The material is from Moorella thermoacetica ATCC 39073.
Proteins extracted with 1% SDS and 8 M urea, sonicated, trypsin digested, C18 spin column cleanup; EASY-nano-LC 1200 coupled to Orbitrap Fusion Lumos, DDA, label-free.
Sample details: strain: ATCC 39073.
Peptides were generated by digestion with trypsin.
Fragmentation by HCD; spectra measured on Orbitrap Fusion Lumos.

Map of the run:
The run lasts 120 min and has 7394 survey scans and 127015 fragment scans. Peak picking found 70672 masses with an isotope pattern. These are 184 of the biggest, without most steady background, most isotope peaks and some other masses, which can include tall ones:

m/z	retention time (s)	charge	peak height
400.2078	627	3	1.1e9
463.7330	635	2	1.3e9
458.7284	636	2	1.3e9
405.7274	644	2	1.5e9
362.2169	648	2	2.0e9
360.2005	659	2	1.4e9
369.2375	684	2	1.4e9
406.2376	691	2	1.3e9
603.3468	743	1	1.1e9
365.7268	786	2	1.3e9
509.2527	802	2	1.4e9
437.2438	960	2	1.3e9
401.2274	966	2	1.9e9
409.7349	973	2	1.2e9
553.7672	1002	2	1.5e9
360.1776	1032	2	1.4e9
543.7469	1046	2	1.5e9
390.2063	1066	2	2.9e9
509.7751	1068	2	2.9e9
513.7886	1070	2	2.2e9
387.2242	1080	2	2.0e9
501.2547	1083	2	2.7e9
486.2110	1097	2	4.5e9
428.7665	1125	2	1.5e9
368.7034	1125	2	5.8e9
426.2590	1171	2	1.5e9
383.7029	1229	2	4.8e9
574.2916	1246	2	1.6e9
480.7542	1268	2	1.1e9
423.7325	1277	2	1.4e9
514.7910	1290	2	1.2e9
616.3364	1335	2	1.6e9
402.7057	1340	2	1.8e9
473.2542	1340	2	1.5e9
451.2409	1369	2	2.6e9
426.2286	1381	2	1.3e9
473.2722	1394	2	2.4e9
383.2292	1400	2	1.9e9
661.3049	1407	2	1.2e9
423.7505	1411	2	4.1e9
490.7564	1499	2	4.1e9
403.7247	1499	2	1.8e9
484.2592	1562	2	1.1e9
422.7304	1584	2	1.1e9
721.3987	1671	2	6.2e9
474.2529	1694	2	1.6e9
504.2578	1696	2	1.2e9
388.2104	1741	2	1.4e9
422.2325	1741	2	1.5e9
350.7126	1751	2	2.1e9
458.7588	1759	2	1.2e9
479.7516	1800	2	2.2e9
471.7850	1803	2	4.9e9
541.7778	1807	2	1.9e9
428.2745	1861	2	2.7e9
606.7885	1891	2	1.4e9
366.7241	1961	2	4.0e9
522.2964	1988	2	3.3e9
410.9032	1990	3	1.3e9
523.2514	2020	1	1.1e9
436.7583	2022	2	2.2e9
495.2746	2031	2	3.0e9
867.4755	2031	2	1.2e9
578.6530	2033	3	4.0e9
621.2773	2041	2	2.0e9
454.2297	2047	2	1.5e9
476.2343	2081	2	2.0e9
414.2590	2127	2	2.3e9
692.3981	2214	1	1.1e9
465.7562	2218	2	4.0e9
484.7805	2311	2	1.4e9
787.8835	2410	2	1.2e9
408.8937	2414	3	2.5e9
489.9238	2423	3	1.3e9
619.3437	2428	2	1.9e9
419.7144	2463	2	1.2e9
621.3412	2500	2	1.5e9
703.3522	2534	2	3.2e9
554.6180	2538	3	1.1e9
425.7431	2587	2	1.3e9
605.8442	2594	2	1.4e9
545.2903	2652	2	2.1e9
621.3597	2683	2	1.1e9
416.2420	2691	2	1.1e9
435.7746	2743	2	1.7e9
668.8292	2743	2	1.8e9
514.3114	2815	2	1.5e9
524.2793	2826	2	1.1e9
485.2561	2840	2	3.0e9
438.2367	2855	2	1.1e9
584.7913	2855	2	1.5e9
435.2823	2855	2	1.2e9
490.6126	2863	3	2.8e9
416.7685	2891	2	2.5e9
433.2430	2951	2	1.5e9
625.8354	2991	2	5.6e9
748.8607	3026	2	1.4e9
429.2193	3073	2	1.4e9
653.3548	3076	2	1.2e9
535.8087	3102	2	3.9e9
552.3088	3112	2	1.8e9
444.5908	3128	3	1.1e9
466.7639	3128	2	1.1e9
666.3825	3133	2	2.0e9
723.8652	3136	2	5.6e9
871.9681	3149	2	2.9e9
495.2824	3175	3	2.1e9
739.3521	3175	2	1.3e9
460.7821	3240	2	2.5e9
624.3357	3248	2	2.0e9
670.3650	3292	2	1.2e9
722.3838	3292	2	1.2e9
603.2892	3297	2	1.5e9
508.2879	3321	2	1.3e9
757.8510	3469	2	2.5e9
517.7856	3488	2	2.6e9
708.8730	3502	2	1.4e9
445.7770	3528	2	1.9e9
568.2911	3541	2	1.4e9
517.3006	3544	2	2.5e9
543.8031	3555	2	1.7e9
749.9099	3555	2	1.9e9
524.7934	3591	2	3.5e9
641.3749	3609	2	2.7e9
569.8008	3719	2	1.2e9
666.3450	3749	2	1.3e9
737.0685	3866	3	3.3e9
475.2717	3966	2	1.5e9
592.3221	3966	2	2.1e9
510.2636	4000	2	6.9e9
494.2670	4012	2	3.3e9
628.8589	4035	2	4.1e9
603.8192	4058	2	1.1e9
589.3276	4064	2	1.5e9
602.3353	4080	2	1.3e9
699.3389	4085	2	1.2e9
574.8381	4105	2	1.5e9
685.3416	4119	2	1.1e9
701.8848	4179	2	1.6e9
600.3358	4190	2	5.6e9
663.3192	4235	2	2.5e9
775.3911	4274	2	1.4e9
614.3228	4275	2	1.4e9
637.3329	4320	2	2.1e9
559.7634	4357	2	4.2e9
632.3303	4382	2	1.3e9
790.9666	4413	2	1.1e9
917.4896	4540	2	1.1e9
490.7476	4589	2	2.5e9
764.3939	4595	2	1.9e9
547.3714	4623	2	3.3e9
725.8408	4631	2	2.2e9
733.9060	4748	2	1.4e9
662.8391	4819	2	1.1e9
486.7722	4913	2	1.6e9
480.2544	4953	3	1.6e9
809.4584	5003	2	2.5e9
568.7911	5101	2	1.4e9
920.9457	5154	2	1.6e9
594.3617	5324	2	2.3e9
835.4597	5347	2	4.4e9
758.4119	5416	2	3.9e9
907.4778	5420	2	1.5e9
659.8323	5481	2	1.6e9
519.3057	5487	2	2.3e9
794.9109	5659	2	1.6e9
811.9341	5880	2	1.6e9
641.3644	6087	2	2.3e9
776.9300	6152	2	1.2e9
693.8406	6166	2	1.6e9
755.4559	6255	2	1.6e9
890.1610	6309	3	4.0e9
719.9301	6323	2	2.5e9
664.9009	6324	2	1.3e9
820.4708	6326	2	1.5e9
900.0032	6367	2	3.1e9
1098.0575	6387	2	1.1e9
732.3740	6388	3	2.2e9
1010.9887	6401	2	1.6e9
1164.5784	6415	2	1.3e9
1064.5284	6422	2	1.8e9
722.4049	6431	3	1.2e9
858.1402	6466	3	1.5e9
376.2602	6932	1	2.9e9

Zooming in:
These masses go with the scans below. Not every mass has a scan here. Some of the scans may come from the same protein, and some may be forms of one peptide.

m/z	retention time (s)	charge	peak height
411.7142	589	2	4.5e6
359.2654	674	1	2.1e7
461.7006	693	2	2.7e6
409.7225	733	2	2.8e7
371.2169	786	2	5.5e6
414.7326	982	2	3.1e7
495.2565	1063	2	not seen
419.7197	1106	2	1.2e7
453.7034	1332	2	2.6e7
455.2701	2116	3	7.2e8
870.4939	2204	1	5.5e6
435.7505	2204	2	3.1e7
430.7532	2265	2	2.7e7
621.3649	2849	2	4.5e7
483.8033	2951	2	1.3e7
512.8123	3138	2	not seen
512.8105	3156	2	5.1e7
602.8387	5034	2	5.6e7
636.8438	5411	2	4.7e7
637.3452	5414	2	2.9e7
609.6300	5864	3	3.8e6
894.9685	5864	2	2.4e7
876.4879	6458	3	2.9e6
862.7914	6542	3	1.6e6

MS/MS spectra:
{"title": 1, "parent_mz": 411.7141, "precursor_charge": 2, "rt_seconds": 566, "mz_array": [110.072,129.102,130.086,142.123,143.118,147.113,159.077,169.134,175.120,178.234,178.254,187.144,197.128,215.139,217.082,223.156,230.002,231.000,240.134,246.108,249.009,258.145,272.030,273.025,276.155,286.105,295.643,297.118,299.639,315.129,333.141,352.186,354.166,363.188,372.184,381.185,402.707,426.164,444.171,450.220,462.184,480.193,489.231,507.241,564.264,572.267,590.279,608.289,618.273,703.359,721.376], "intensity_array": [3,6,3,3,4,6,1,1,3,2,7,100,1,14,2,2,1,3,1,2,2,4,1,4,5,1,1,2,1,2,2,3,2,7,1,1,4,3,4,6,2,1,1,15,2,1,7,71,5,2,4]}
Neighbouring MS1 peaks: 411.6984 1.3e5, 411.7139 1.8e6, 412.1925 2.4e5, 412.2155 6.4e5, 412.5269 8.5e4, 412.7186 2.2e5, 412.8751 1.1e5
Ion assignments:
m/z 147.113: y1 +K
m/z 276.155: y2 +E
m/z 363.188: y3 +S
m/z 450.220: y4 +S
m/z 507.241: y5 +G
m/z 608.289: y6 +T
m/z 721.376: y7 +L
m/z 215.139: b2 +TL
m/z 129.102: y1-H2O
m/z 130.086: y1-NH3
m/z 258.145: y2-H2O
m/z 489.231: y5-H2O
m/z 590.279: y6-H2O
m/z 295.643: y6-H2O++
m/z 703.359: y7-H2O
m/z 352.186: y7-H2O++
m/z 197.128: b2-H2O
m/z 187.144: a2
m/z 402.707: precursor-H2O++
m/z 159.077: internal-TG
m/z 217.082: internal-SE
m/z 246.108: internal-TGS
m/z 333.141: internal-TGSS
Potential peptides:
1) TLTGSSEK (prob. 99%)

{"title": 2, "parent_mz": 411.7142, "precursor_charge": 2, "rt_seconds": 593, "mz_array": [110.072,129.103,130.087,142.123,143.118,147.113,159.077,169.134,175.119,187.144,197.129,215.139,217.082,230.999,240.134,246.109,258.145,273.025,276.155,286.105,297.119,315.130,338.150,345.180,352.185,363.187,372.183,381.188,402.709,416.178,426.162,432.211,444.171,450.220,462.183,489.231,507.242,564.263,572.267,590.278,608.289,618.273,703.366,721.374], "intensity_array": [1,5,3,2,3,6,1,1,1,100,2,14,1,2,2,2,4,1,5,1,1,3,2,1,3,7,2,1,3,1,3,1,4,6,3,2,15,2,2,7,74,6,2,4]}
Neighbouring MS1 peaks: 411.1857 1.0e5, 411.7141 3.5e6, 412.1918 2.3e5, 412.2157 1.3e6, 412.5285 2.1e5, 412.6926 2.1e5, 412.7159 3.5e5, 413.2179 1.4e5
Same precursor as scan 1 and at about the same time. Recurring here: that scan's b2, y1, y2, y3, y4, y5, y6 and y7.
Ion assignments:
m/z 147.113: y1 +K
m/z 276.155: y2 +E
m/z 363.187: y3 +S
m/z 450.220: y4 +S
m/z 507.242: y5 +G
m/z 608.289: y6 +T
m/z 721.374: y7 +L
m/z 215.139: b2 +TL
m/z 129.103: y1-H2O
m/z 130.087: y1-NH3
m/z 258.145: y2-H2O
m/z 345.180: y3-H2O
m/z 432.211: y4-H2O
m/z 489.231: y5-H2O
m/z 590.278: y6-H2O
m/z 703.366: y7-H2O
m/z 352.185: y7-H2O++
m/z 197.129: b2-H2O
m/z 187.144: a2
m/z 402.709: precursor-H2O++
m/z 159.077: internal-TG
m/z 217.082: internal-SE
m/z 246.109: internal-TGS
Potential peptides:
1) TLTGSSEK (prob. 99%)

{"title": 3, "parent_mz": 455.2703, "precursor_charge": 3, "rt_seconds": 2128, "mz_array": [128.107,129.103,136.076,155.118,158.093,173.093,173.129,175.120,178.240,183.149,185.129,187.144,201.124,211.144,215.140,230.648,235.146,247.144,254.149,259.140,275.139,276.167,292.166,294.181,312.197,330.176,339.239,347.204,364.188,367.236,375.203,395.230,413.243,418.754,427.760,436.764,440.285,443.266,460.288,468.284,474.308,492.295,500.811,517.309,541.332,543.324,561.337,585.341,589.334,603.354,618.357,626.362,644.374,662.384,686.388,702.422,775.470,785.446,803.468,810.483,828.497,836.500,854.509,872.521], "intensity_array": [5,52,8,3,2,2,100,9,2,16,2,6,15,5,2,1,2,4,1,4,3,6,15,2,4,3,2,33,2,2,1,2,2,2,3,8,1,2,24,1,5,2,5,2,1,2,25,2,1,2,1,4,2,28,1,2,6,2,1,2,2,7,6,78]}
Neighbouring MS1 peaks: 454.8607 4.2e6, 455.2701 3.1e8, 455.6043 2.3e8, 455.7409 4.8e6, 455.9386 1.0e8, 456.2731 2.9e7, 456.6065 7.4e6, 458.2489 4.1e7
Ion assignments: -
Potential peptides: unidentified

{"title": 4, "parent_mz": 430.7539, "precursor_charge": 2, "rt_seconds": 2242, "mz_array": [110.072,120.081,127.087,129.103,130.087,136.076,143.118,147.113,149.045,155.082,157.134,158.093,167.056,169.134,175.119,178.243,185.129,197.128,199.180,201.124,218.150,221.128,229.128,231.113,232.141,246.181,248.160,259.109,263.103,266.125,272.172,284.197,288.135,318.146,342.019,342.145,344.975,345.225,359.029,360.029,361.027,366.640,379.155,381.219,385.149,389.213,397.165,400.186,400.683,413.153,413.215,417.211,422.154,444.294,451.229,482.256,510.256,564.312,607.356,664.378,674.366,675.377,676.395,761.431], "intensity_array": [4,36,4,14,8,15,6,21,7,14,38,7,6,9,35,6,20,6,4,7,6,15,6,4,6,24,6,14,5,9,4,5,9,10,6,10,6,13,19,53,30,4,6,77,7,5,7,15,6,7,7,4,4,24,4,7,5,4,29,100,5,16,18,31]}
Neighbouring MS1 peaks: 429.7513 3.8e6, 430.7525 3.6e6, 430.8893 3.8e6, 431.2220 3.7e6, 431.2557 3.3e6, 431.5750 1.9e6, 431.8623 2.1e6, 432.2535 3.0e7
Ion assignments:
m/z 175.119: y1 +R
m/z 232.141: y2 +G
m/z 345.225: y3 +L
m/z 444.294: y4 +V
m/z 607.356: y5 +Y
m/z 664.378: y6 +G
m/z 761.431: y7 +P
m/z 381.219: y7++
m/z 197.128: b2 +VP
m/z 417.211: b4 +GY
m/z 158.093: y1-NH3
m/z 169.134: a2
m/z 318.146: internal-PGY
m/z 136.076: imm(Y)
Potential peptides:
1) VPGYVLGR (prob. 99%)

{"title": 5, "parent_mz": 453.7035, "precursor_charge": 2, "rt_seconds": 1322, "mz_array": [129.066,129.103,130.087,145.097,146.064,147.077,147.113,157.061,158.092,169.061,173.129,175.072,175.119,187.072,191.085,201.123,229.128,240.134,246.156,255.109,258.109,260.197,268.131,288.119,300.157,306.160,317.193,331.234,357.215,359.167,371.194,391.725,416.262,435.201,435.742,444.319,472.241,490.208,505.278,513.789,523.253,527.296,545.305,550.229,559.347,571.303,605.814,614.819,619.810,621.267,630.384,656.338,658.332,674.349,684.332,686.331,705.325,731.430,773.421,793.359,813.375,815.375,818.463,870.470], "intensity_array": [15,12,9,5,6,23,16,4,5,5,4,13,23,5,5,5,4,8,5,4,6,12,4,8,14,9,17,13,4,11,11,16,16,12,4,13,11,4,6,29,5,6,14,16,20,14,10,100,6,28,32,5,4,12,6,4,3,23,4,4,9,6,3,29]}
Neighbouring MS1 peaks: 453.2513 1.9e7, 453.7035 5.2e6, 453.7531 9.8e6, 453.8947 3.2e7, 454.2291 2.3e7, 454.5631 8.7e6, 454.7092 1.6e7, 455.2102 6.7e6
Ion assignments:
m/z 175.119: y1 +R
m/z 306.160: y2 +M
m/z 435.201: y3 +E
m/z 550.229: y4 +D
m/z 621.267: y5 +A
m/z 187.072: b2 +EG
m/z 158.092: y1-NH3
m/z 169.061: b2-H2O
m/z 268.131: b3-H2O
Potential peptides:
1) EGVADEMR (prob. 90%)
Likely interfering peptide: SSTADIAIK [z=2] - y1 147.113, b2 175.072, y2 260.197, y3 331.234, y4 444.319, y5 559.347, y6 630.384, y7 731.430, y8 818.463

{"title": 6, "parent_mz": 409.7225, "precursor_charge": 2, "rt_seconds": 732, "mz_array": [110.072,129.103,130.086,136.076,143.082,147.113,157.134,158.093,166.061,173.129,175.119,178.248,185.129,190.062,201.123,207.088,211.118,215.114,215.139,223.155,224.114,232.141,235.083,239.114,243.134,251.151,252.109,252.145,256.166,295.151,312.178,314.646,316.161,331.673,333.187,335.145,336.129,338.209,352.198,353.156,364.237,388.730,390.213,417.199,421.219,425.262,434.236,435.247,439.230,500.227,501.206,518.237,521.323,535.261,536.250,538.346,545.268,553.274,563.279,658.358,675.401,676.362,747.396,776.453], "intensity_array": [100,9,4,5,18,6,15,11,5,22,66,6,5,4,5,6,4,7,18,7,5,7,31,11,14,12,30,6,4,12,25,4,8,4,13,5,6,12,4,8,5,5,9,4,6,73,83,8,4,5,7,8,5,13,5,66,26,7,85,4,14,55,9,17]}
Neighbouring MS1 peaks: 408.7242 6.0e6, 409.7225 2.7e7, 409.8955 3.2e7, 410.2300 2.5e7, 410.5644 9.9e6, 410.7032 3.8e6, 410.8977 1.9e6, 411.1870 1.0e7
Ion assignments:
m/z 175.119: y1 +R
m/z 232.141: y2 +G
m/z 333.187: y3 +T
m/z 434.236: y4 +T
m/z 563.279: y5 +E
m/z 676.362: y6 +L
m/z 747.396: y7 +A
m/z 143.082: b2 +AA
m/z 256.166: b3 +L
m/z 158.093: y1-NH3
m/z 215.114: y2-NH3
m/z 316.161: y3-NH3
m/z 545.268: y5-H2O
m/z 658.358: y6-H2O
Potential peptides:
1) AALETTGR (prob. 99%)
Likely interfering peptide: NHTVTHLLHR [z=3] - b2 252.109, y2 312.178, b3 353.156, y3 425.262, y4 538.346, b5 553.274, y5 675.401, y6 776.453

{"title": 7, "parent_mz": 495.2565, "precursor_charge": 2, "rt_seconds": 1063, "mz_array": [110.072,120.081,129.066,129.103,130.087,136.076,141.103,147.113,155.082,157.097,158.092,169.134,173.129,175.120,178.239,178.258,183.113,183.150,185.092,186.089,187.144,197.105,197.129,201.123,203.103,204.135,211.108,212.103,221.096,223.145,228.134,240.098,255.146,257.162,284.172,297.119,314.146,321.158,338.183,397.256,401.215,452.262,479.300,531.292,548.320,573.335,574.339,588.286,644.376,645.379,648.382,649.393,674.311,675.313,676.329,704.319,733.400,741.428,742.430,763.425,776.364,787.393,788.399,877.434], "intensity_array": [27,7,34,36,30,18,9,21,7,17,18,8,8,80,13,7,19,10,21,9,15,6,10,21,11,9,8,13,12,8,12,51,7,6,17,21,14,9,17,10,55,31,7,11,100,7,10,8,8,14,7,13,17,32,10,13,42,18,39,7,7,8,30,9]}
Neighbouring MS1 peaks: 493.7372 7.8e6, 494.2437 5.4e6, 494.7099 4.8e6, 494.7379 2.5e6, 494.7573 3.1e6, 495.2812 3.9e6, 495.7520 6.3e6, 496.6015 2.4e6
Ion assignments:
m/z 175.120: y1 +R
m/z 573.335: y5
m/z 644.376: y6 +A
m/z 741.428: y7 +P
m/z 158.092: y1-NH3
m/z 255.146: y2-NH3
m/z 228.134: y4-NH3++
m/z 185.092: b2-CH4SO
m/z 221.096: a2
Potential peptides:
1) M[Oxidation]TPATLSPR (prob. 90%)

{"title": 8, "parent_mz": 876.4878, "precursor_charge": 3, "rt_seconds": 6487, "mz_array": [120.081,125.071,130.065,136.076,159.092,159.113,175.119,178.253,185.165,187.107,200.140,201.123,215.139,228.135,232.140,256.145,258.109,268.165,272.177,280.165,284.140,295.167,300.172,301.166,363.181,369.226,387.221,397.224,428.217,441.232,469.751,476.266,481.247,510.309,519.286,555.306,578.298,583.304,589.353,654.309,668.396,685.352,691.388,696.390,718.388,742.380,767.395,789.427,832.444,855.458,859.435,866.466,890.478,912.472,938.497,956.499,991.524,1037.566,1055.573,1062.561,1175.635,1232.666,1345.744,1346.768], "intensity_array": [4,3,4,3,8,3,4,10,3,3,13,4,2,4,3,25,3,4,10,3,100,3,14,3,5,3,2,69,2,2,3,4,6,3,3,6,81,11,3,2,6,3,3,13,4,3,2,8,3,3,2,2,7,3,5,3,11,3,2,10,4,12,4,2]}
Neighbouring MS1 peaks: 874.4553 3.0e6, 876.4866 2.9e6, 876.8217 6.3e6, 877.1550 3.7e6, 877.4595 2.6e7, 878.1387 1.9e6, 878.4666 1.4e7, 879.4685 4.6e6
Ion assignments:
m/z 175.119: y1 +R
m/z 232.140: y2 +G
m/z 363.181: y3 +M
m/z 476.266: y4 +L
m/z 589.353: y5 +L
m/z 718.388: y6 +E
m/z 789.427: y7 +A
m/z 890.478: y8 +T
m/z 991.524: y9 +T
m/z 1062.561: y10 +A
m/z 1175.635: y11 +L
m/z 1232.666: y12 +G
m/z 1345.744: y13 +I
m/z 228.135: b2 +NI
m/z 742.380: b7
m/z 912.472: b9 +GI
m/z 200.140: a2
Potential peptides:
1) NIPTTQSGIGITVIGLATTAELLMGR (prob. 99%)

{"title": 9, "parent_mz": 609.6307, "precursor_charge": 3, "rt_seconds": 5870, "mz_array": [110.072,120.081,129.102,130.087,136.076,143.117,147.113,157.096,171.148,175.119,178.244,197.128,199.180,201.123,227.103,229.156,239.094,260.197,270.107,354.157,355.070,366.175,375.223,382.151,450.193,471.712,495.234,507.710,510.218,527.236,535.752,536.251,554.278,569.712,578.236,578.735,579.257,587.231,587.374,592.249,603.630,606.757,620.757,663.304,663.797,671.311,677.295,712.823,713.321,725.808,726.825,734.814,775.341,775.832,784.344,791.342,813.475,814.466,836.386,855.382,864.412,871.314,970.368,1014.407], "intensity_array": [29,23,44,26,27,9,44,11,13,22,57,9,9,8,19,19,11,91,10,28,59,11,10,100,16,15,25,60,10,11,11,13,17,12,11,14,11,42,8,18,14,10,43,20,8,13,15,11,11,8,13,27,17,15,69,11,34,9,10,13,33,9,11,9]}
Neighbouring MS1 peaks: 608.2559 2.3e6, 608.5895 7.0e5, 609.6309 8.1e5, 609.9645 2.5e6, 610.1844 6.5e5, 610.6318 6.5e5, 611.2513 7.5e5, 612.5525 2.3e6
Ion assignments:
m/z 147.113: y1 +K
m/z 260.197: y2 +L
m/z 375.223: y3 +D
m/z 587.374: y5 +IV
m/z 813.475: y7 +PE
m/z 671.311: y11++
m/z 864.412: y15++
m/z 157.096: b2 +VG
m/z 1014.407: b9
m/z 130.087: y1-NH3
m/z 129.102: a2
m/z 603.630: precursor-H2O+++
m/z 554.278: internal-PEIVD
m/z 120.081: imm(F)
Potential peptides:
1) VGTEVFLDDPEIVDLK + a calcium ion in place of two protons (+37.947 Da) (site open) (prob. 90%)

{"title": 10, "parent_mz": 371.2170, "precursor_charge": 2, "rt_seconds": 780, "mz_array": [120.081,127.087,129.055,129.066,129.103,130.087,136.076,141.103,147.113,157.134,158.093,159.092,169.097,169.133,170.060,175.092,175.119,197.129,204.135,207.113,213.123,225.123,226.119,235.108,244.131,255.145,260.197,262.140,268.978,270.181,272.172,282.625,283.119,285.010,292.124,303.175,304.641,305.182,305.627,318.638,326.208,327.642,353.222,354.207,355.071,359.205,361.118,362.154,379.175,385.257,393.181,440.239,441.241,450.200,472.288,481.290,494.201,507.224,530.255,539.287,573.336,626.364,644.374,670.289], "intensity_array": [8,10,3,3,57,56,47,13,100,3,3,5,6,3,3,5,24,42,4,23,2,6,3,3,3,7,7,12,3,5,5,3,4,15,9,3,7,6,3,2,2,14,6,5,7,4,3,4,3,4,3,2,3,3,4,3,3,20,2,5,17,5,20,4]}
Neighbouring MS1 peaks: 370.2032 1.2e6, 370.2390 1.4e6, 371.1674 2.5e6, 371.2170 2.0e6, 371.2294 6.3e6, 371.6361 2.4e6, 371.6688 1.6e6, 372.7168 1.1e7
Relative to scan 7, the neutral mass is about 248.08 Da lighter. Shared peaks include scan 7's y1, y5 and y6.
Ion assignments:
m/z 175.119: y1 +R
m/z 272.172: y2 +P
m/z 359.205: y3 +S
m/z 472.288: y4 +L
m/z 573.336: y5 +T
m/z 644.374: y6 +A
m/z 169.097: b2 +PA
m/z 158.093: y1-NH3
m/z 255.145: y2-NH3
m/z 626.364: y6-H2O
m/z 141.103: a2
Potential peptides:
1) PATLSPR (prob. 99%)

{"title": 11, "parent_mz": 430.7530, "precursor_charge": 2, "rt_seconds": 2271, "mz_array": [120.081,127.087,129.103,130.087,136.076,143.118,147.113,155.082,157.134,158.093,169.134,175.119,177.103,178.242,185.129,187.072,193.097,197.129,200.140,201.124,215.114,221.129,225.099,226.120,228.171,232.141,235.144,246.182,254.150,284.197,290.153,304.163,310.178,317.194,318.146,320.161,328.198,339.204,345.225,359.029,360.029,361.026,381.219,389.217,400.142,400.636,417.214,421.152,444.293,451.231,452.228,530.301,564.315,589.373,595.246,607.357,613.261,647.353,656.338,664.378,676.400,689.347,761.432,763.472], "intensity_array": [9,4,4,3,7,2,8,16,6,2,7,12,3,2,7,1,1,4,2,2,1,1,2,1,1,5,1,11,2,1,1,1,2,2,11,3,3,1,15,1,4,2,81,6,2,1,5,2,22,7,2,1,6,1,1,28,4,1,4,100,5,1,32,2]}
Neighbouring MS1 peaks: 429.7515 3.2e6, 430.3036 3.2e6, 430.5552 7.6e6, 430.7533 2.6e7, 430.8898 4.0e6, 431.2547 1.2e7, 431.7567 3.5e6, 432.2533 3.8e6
The same precursor as scan 4 and at about the same time. Shared peaks include scan 4's y1, y2, y3, y4, y5, y6, y7 and y7++.
Ion assignments:
m/z 175.119: y1 +R
m/z 232.141: y2 +G
m/z 345.225: y3 +L
m/z 444.293: y4 +V
m/z 607.357: y5 +Y
m/z 664.378: y6 +G
m/z 761.432: y7 +P
m/z 381.219: y7++
m/z 197.129: b2 +VP
m/z 254.150: b3 +G
m/z 417.214: b4 +Y
m/z 158.093: y1-NH3
m/z 215.114: y2-NH3
m/z 328.198: y3-NH3
m/z 647.353: y6-NH3
m/z 169.134: a2
m/z 389.217: a4
m/z 127.087: internal-PG-CO
m/z 155.082: internal-PG
m/z 318.146: internal-PGY
m/z 320.161: internal-GYV
m/z 530.301: internal-PGYVL
m/z 136.076: imm(Y)
Potential peptides:
1) VPGYVLGR (prob. 99%)

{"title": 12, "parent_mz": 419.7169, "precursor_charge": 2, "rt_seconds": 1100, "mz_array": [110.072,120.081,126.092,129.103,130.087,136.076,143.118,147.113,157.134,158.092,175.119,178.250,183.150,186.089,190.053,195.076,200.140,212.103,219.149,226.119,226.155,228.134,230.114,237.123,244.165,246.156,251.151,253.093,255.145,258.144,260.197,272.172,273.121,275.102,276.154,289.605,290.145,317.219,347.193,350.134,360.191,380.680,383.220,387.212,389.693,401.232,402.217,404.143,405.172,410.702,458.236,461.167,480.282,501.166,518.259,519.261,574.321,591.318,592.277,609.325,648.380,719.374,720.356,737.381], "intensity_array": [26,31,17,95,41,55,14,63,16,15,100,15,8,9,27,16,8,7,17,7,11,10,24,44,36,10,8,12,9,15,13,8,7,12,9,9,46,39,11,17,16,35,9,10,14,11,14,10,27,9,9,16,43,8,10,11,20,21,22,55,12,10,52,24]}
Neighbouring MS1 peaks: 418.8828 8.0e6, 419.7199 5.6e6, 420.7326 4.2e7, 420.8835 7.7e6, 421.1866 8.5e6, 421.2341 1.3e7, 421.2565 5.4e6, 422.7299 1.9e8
Ion assignments:
m/z 147.113: y1 +K
m/z 276.154: y2 +E
m/z 347.193: y3 +A
m/z 574.321: y5 +NL
m/z 737.381: y6 +Y
m/z 129.103: y1-H2O
m/z 130.087: y1-NH3
m/z 258.144: y2-H2O
m/z 719.374: y6-H2O
m/z 720.356: y6-NH3
m/z 360.191: y6-H2O++
m/z 237.123: a2
m/z 136.076: imm(Y)
Potential peptides:
1) TYNLAEK (prob. 90%)

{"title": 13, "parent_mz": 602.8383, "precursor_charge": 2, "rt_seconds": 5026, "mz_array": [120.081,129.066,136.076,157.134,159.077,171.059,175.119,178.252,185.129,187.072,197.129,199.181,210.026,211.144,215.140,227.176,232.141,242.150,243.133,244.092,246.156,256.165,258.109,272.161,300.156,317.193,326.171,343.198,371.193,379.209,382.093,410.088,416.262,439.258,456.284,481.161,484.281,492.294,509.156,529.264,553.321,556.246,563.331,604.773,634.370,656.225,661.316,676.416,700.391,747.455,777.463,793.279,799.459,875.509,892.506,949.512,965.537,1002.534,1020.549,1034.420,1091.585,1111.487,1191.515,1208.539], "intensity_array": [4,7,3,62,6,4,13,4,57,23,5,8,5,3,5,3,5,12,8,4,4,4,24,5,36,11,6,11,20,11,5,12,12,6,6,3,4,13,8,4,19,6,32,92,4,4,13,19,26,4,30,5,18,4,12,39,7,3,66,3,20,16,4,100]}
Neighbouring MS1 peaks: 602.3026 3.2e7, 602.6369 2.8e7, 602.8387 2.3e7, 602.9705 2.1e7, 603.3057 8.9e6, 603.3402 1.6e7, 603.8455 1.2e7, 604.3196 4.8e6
Ion assignments:
m/z 175.119: y1 +R
m/z 232.141: y2 +G
m/z 379.209: y3 +F
m/z 492.294: y4 +L
m/z 563.331: y5 +A
m/z 676.416: y6 +L
m/z 777.463: y7 +T
m/z 949.512: y9 +GD
m/z 1020.549: y10 +A
m/z 1091.585: y11 +A
m/z 185.129: b2 +LA
m/z 256.165: b3 +A
m/z 529.264: b6 +GDT
m/z 1002.534: y10-H2O
m/z 157.134: a2
m/z 244.092: internal-AGD
m/z 120.081: imm(F)
Potential peptides:
1) LAAGDTLALFGR (prob. 99%)

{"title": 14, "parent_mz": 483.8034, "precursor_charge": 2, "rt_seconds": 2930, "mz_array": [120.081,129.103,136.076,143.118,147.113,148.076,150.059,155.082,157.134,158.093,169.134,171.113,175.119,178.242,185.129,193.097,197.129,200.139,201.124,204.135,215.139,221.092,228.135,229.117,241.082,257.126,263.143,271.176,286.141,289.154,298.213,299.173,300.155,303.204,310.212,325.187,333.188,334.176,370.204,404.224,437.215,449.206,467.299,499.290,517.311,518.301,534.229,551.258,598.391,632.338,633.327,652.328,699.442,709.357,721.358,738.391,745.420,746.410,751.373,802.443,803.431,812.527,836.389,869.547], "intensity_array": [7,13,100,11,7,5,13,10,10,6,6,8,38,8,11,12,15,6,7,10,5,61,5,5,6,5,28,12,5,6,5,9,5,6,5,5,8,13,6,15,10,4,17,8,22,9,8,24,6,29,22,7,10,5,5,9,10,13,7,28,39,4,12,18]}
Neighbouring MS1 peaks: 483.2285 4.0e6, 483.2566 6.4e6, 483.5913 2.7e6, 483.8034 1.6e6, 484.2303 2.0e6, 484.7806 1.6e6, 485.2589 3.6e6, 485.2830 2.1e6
Ion assignments:
m/z 147.113: y1 +K
m/z 598.391: y6
m/z 699.442: y7 +T
m/z 812.527: y8 +L
m/z 869.547: y9 +G
m/z 155.082: b2 +PG
m/z 129.103: y1-H2O
Potential peptides:
1) PGLTGPALLK (prob. 85%)

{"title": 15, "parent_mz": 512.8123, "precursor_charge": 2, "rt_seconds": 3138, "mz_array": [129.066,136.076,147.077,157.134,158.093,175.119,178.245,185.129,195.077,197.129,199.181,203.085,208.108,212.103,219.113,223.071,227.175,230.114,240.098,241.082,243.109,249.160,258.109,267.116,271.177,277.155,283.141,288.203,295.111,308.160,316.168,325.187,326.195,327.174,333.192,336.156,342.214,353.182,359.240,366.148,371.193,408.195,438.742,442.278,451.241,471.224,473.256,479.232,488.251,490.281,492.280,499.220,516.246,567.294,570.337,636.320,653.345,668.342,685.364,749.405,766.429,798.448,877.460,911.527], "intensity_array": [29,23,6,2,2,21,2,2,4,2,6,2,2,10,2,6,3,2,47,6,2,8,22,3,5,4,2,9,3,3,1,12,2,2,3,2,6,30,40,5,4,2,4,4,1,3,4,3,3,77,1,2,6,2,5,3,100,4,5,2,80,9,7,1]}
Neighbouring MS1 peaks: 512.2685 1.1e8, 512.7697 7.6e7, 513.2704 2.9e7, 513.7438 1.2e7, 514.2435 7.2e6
Ion assignments:
m/z 175.119: y1 +R
m/z 288.203: y2 +I
m/z 442.278: y4 +PG
m/z 570.337: y5 +Q
m/z 685.364: y6 +D
m/z 798.448: y7 +L
m/z 911.527: y8 +L
m/z 227.175: b2 +LL
m/z 158.093: y1-NH3
m/z 271.177: y2-NH3
m/z 277.155: y5-NH3++
m/z 668.342: y6-NH3
m/z 199.181: a2
Potential peptides:
1) LLLDQPGIR (prob. 90%)
Likely interfering peptide: EQLYMAIR [z=2] - b2 258.109, y3 359.240, b3 371.193, y4 490.281, y5 653.345, y6 766.429

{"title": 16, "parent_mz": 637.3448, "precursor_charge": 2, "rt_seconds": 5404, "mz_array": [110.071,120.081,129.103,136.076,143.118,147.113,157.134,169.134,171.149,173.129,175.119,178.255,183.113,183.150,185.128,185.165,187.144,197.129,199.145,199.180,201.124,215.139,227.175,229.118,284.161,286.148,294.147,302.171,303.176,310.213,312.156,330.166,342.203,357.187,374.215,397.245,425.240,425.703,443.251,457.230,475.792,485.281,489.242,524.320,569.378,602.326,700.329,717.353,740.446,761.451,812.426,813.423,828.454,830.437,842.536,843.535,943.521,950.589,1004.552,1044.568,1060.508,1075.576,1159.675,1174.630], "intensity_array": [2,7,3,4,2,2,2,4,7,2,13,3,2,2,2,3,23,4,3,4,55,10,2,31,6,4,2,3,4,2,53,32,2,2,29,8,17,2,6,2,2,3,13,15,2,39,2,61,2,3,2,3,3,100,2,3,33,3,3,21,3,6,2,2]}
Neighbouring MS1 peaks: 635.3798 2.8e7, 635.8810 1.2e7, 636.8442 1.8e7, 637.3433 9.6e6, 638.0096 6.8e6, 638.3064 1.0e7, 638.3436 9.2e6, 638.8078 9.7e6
Ion assignments:
m/z 175.119: y1 +R
m/z 303.176: y2 +Q
m/z 374.215: y3 +A
m/z 489.242: y4 +D
m/z 602.326: y5 +L
m/z 717.353: y6 +D
m/z 830.437: y7 +L
m/z 943.521: y8 +I
m/z 1044.568: y9 +T
m/z 229.118: b2 +DL
m/z 330.166: b3 +T
m/z 443.251: b4 +I
m/z 286.148: y2-NH3
m/z 357.187: y3-NH3
m/z 700.329: y6-NH3
m/z 812.426: y7-H2O
m/z 312.156: b3-H2O
m/z 425.240: b4-H2O
m/z 201.124: a2
m/z 302.171: a3
m/z 187.144: internal-LT-CO
m/z 197.129: internal-LT-H2O
m/z 199.180: internal-IL-CO
m/z 215.139: internal-LT
m/z 227.175: internal-IL
m/z 342.203: internal-ILD
m/z 457.230: internal-LDLD
m/z 813.423: y7-H2O iso1
Potential peptides:
1) DLTILDLDAQR as its M+1 isotope (prob. 99%)

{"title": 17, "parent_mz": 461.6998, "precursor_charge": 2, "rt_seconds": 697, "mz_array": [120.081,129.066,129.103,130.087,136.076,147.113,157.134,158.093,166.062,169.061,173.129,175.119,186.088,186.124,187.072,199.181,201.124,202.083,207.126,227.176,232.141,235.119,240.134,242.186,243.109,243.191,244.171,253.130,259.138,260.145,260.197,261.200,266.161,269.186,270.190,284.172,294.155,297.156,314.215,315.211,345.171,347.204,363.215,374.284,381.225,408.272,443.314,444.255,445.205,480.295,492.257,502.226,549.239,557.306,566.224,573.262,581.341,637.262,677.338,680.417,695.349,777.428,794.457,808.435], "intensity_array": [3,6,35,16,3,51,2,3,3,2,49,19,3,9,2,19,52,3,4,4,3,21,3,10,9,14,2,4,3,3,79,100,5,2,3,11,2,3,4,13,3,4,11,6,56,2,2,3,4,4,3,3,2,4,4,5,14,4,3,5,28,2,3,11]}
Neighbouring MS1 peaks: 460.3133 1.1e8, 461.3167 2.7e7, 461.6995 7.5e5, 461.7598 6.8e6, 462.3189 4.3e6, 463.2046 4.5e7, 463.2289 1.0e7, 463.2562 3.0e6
Compared with scan 5, the neutral mass is about 15.99 Da heavier. The peaks in common include that scan's b2 and y1. Shifted by that mass: that scan's y4 to 566.224, y5 to 637.262.
Ion assignments:
m/z 175.119: y1 +R
m/z 566.224: y4 +DEM[Oxidation]
m/z 637.262: y5 +A
m/z 187.072: b2 +EG
m/z 158.093: y1-NH3
m/z 502.226: y4-CH4SO
m/z 573.262: y5-CH4SO
m/z 169.061: b2-H2O
Potential peptides:
1) EGVADEM[Oxidation]R (prob. 90%)
Likely interfering peptide: GANVTVPHK [z=2] - b2 129.066, y1 147.113, b3 243.109, y2 284.172, y3 381.225, y4 480.295, y5 581.341, y7 794.457

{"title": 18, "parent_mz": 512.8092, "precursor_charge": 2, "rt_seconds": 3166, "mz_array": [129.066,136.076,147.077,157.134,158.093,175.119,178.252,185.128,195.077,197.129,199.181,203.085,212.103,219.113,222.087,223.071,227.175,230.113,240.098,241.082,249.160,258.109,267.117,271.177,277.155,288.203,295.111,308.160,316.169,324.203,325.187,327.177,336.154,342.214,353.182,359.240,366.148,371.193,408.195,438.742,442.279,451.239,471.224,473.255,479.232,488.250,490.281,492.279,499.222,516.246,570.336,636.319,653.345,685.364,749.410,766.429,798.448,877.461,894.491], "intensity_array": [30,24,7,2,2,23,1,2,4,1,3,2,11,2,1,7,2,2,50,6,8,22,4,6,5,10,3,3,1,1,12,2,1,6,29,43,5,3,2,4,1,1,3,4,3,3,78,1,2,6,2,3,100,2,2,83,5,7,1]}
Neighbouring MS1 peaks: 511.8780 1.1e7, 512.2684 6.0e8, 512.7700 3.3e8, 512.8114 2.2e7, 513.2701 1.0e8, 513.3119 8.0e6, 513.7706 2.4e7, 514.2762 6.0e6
Same precursor as scan 15 and at about the same time. Shared peaks include scan 15's b2, y1, y2, y4, y5, y6 and y7.
Ion assignments:
m/z 175.119: y1 +R
m/z 288.203: y2 +I
m/z 442.279: y4 +PG
m/z 570.336: y5 +Q
m/z 685.364: y6 +D
m/z 798.448: y7 +L
m/z 227.175: b2 +LL
m/z 158.093: y1-NH3
m/z 271.177: y2-NH3
m/z 277.155: y5-NH3++
m/z 199.181: a2
Potential peptides:
1) LLLDQPGIR (prob. 90%)
Likely interfering peptide: EQLYMAIR [z=2] - b2 258.109, y3 359.240, b3 371.193, y4 490.281, y5 653.345, y6 766.429, y7 894.491

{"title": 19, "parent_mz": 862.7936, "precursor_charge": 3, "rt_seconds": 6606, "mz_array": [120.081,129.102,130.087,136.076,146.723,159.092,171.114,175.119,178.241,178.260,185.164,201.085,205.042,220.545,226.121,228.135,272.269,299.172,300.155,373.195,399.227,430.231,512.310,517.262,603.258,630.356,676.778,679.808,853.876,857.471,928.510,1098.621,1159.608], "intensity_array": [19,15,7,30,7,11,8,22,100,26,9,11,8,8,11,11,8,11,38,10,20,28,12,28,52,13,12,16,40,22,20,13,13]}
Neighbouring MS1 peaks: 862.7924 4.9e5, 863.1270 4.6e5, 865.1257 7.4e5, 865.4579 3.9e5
Ion assignments: -
Potential peptides: unknown

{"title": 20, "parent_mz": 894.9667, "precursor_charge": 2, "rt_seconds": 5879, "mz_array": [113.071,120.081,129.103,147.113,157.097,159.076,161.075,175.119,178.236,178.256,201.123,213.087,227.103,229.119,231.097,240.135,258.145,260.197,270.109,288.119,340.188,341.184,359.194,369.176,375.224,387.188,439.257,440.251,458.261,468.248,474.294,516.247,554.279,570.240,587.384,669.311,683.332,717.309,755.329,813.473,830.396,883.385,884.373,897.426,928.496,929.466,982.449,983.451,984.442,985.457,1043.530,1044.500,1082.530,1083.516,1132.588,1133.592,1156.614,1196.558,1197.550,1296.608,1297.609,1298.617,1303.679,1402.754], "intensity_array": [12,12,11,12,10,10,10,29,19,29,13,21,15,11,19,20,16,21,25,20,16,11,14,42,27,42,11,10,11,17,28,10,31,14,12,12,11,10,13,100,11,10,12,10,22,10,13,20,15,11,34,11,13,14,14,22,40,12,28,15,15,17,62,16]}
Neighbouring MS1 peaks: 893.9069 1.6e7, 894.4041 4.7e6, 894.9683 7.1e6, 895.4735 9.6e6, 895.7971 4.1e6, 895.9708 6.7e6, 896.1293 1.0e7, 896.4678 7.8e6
Compared with scan 9, this peptide measures about 37.95 Da lighter. Recurring here: scan 9's b2, y1, y2, y3 and y7.
Ion assignments:
m/z 147.113: y1 +K
m/z 260.197: y2 +L
m/z 375.224: y3 +D
m/z 474.294: y4 +V
m/z 813.473: y7 +PEI
m/z 928.496: y8 +D
m/z 1043.530: y9 +D
m/z 1156.614: y10 +L
m/z 1303.679: y11 +F
m/z 1402.754: y12 +V
m/z 157.097: b2 +VG
m/z 258.145: b3 +T
m/z 387.188: b4 +E
m/z 240.135: b3-H2O
m/z 369.176: b4-H2O
m/z 468.248: b5-H2O
m/z 129.103: a2
m/z 359.194: a4
m/z 159.076: internal-GT
m/z 201.123: internal-EV-CO
m/z 213.087: internal-DP
m/z 227.103: internal-PE
m/z 229.119: internal-EV
m/z 231.097: internal-TE
m/z 270.109: internal-GTE-H2O
m/z 288.119: internal-GTE
m/z 340.188: internal-PEI
m/z 439.257: internal-PEIV
m/z 554.279: internal-PEIVD
m/z 120.081: imm(F)
Potential peptides:
1) VGTEVFLDDPEIVDLK (prob. 99%)

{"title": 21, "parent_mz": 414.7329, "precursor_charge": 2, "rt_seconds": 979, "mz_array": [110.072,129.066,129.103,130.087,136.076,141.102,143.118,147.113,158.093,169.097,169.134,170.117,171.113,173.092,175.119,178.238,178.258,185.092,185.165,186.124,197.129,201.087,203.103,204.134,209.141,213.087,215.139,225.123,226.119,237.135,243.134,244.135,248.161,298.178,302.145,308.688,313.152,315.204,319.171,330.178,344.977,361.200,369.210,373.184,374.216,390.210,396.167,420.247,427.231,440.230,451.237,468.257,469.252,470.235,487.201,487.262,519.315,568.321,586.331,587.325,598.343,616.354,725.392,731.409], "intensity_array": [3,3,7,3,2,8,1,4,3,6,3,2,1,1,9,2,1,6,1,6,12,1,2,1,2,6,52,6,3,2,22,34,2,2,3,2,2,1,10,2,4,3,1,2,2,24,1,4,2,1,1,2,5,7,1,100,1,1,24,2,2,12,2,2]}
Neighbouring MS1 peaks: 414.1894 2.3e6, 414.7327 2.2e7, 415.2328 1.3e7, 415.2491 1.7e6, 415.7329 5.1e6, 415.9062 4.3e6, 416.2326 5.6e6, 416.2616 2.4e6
Ion assignments:
m/z 175.119: y1 +R
m/z 319.171: y3 +GS
m/z 390.210: y4 +A
m/z 487.262: y5 +P
m/z 244.135: y5++
m/z 586.331: y6 +V
m/z 243.134: b2 +EI
m/z 158.093: y1-NH3
m/z 302.145: y3-NH3
m/z 373.184: y4-NH3
m/z 469.252: y5-H2O
m/z 470.235: y5-NH3
m/z 568.321: y6-H2O
m/z 225.123: b2-H2O
m/z 215.139: a2
m/z 129.066: internal-AG
m/z 141.102: internal-PA-CO
m/z 169.097: internal-PA
m/z 169.134: internal-VP-CO
m/z 197.129: internal-VP
m/z 226.119: internal-PAG
m/z 313.152: internal-PAGS
Potential peptides:
1) EIVPAGSR (prob. 99%)

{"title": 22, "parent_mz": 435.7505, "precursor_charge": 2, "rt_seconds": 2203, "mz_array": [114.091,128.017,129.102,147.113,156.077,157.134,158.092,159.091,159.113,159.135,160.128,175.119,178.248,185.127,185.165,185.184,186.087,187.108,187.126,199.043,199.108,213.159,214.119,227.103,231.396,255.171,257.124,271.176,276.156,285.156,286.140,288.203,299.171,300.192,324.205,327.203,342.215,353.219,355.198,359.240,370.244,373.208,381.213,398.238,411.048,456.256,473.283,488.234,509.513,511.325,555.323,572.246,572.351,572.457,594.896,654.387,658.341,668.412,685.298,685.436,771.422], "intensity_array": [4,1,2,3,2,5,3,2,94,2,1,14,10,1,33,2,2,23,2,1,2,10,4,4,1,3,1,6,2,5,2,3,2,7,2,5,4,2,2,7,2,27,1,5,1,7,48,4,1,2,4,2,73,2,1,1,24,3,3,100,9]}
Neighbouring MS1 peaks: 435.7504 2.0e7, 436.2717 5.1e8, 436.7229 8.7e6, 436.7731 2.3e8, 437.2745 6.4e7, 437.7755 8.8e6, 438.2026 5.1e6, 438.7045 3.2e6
Ion assignments:
m/z 147.113: y1 +K
m/z 276.156: y2 +E
m/z 373.208: y3 +P
m/z 488.234: y4 +D
m/z 658.341: y6 +GI
m/z 771.422: y7 +L
m/z 213.159: b2 +VL
m/z 129.102: y1-H2O
m/z 355.198: y3-H2O
m/z 185.165: a2
Potential peptides:
1) VLGIDPEK (prob. 99%)
Likely interfering peptide: SVIVNALR [z=2] - y1 175.119, b2 187.108, y2 288.203, b3 300.192, y3 359.240, y4 473.283, y5 572.351, y6 685.436

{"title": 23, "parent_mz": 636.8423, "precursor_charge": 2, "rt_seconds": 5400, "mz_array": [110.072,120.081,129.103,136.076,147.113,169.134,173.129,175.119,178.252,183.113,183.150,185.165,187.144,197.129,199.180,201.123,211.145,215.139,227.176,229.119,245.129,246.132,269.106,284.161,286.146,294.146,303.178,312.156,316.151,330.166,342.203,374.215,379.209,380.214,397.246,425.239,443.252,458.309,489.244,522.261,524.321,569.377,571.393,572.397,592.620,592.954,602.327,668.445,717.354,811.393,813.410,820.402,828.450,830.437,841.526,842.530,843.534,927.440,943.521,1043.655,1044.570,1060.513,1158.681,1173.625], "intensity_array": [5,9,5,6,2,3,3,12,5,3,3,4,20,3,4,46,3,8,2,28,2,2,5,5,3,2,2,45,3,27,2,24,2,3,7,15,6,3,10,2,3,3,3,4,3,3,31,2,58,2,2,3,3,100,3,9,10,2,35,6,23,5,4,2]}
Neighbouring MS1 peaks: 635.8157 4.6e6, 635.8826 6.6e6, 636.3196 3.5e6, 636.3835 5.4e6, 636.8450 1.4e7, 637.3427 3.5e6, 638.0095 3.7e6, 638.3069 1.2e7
Ion assignments:
m/z 175.119: y1 +R
m/z 303.178: y2 +Q
m/z 374.215: y3 +A
m/z 489.244: y4 +D
m/z 602.327: y5 +L
m/z 717.354: y6 +D
m/z 830.437: y7 +L
m/z 943.521: y8 +I
m/z 1044.570: y9 +T
m/z 229.119: b2 +DL
m/z 330.166: b3 +T
m/z 443.252: b4 +I
m/z 813.410: y7-NH3
m/z 312.156: b3-H2O
m/z 425.239: b4-H2O
m/z 201.123: a2
m/z 187.144: internal-LT-CO
m/z 197.129: internal-LT-H2O
m/z 199.180: internal-IL-CO
m/z 215.139: internal-LT
m/z 227.176: internal-IL
m/z 342.203: internal-ILD
Potential peptides:
1) DLTILDLDAQR (prob. 99%)
Likely interfering peptide: IDSLGNVIGIIR [z=2] - b3 316.151, y4 458.309, y5 571.393, y8 841.526

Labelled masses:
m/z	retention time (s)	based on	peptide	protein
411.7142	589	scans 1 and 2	TLTGSSEK	PurM-like N-terminal domain-containing protein (Q2RM14)
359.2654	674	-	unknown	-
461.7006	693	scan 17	EGVADEM[Oxidation]R	PurM-like N-terminal domain-containing protein (Q2RM14)
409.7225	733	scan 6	AALETTGR	PurM-like N-terminal domain-containing protein (Q2RM14)
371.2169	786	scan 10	PATLSPR	PurM-like N-terminal domain-containing protein (Q2RM14)
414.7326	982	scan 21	EIVPAGSR	PurM-like N-terminal domain-containing protein (Q2RM14)
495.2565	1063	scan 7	M[Oxidation]TPATLSPR	PurM-like N-terminal domain-containing protein (Q2RM14)
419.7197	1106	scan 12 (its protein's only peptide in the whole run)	TYNLAEK	VWA containing CoxE-like protein (Q2RI50) (rests on one peptide)
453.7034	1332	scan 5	EGVADEMR	PurM-like N-terminal domain-containing protein (Q2RM14)
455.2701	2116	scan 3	unknown	-
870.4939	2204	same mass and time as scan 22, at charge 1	VLGIDPEK	PurM-like N-terminal domain-containing protein (Q2RM14)
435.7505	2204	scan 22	VLGIDPEK	PurM-like N-terminal domain-containing protein (Q2RM14)
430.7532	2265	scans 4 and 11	VPGYVLGR	PurM-like N-terminal domain-containing protein (Q2RM14)
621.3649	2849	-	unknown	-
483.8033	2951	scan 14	PGLTGPALLK	PurM-like N-terminal domain-containing protein (Q2RM14)
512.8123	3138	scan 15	LLLDQPGIR	PurM-like N-terminal domain-containing protein (Q2RM14)
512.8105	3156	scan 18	LLLDQPGIR	PurM-like N-terminal domain-containing protein (Q2RM14)
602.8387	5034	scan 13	LAAGDTLALFGR	PurM-like N-terminal domain-containing protein (Q2RM14)
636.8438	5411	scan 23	DLTILDLDAQR	PurM-like N-terminal domain-containing protein (Q2RM14)
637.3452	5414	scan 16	DLTILDLDAQR as its M+1 isotope	PurM-like N-terminal domain-containing protein (Q2RM14)
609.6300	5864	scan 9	VGTEVFLDDPEIVDLK with a calcium ion in place of two protons (+37.947 Da) (unlocalised)	PurM-like N-terminal domain-containing protein (Q2RM14)
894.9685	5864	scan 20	VGTEVFLDDPEIVDLK	PurM-like N-terminal domain-containing protein (Q2RM14)
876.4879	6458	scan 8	NIPTTQSGIGITVIGLATTAELLMGR	PurM-like N-terminal domain-containing protein (Q2RM14)
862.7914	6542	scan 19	unknown	-

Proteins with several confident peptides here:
- Scans 1, 2, 4, 5, 6, 7, 8, 9, 10, 11, 13, 14, 15, 16, 17, 18, 20, 21, 22 and 23: 14 peptides of PurM-like N-terminal domain-containing protein (Moth_0190, Q2RM14). These scans cover residues 1-9, 13-23, 45-52, 89-150, 153-168, 172-188, 209-218 and 233-240 of its 258 residues.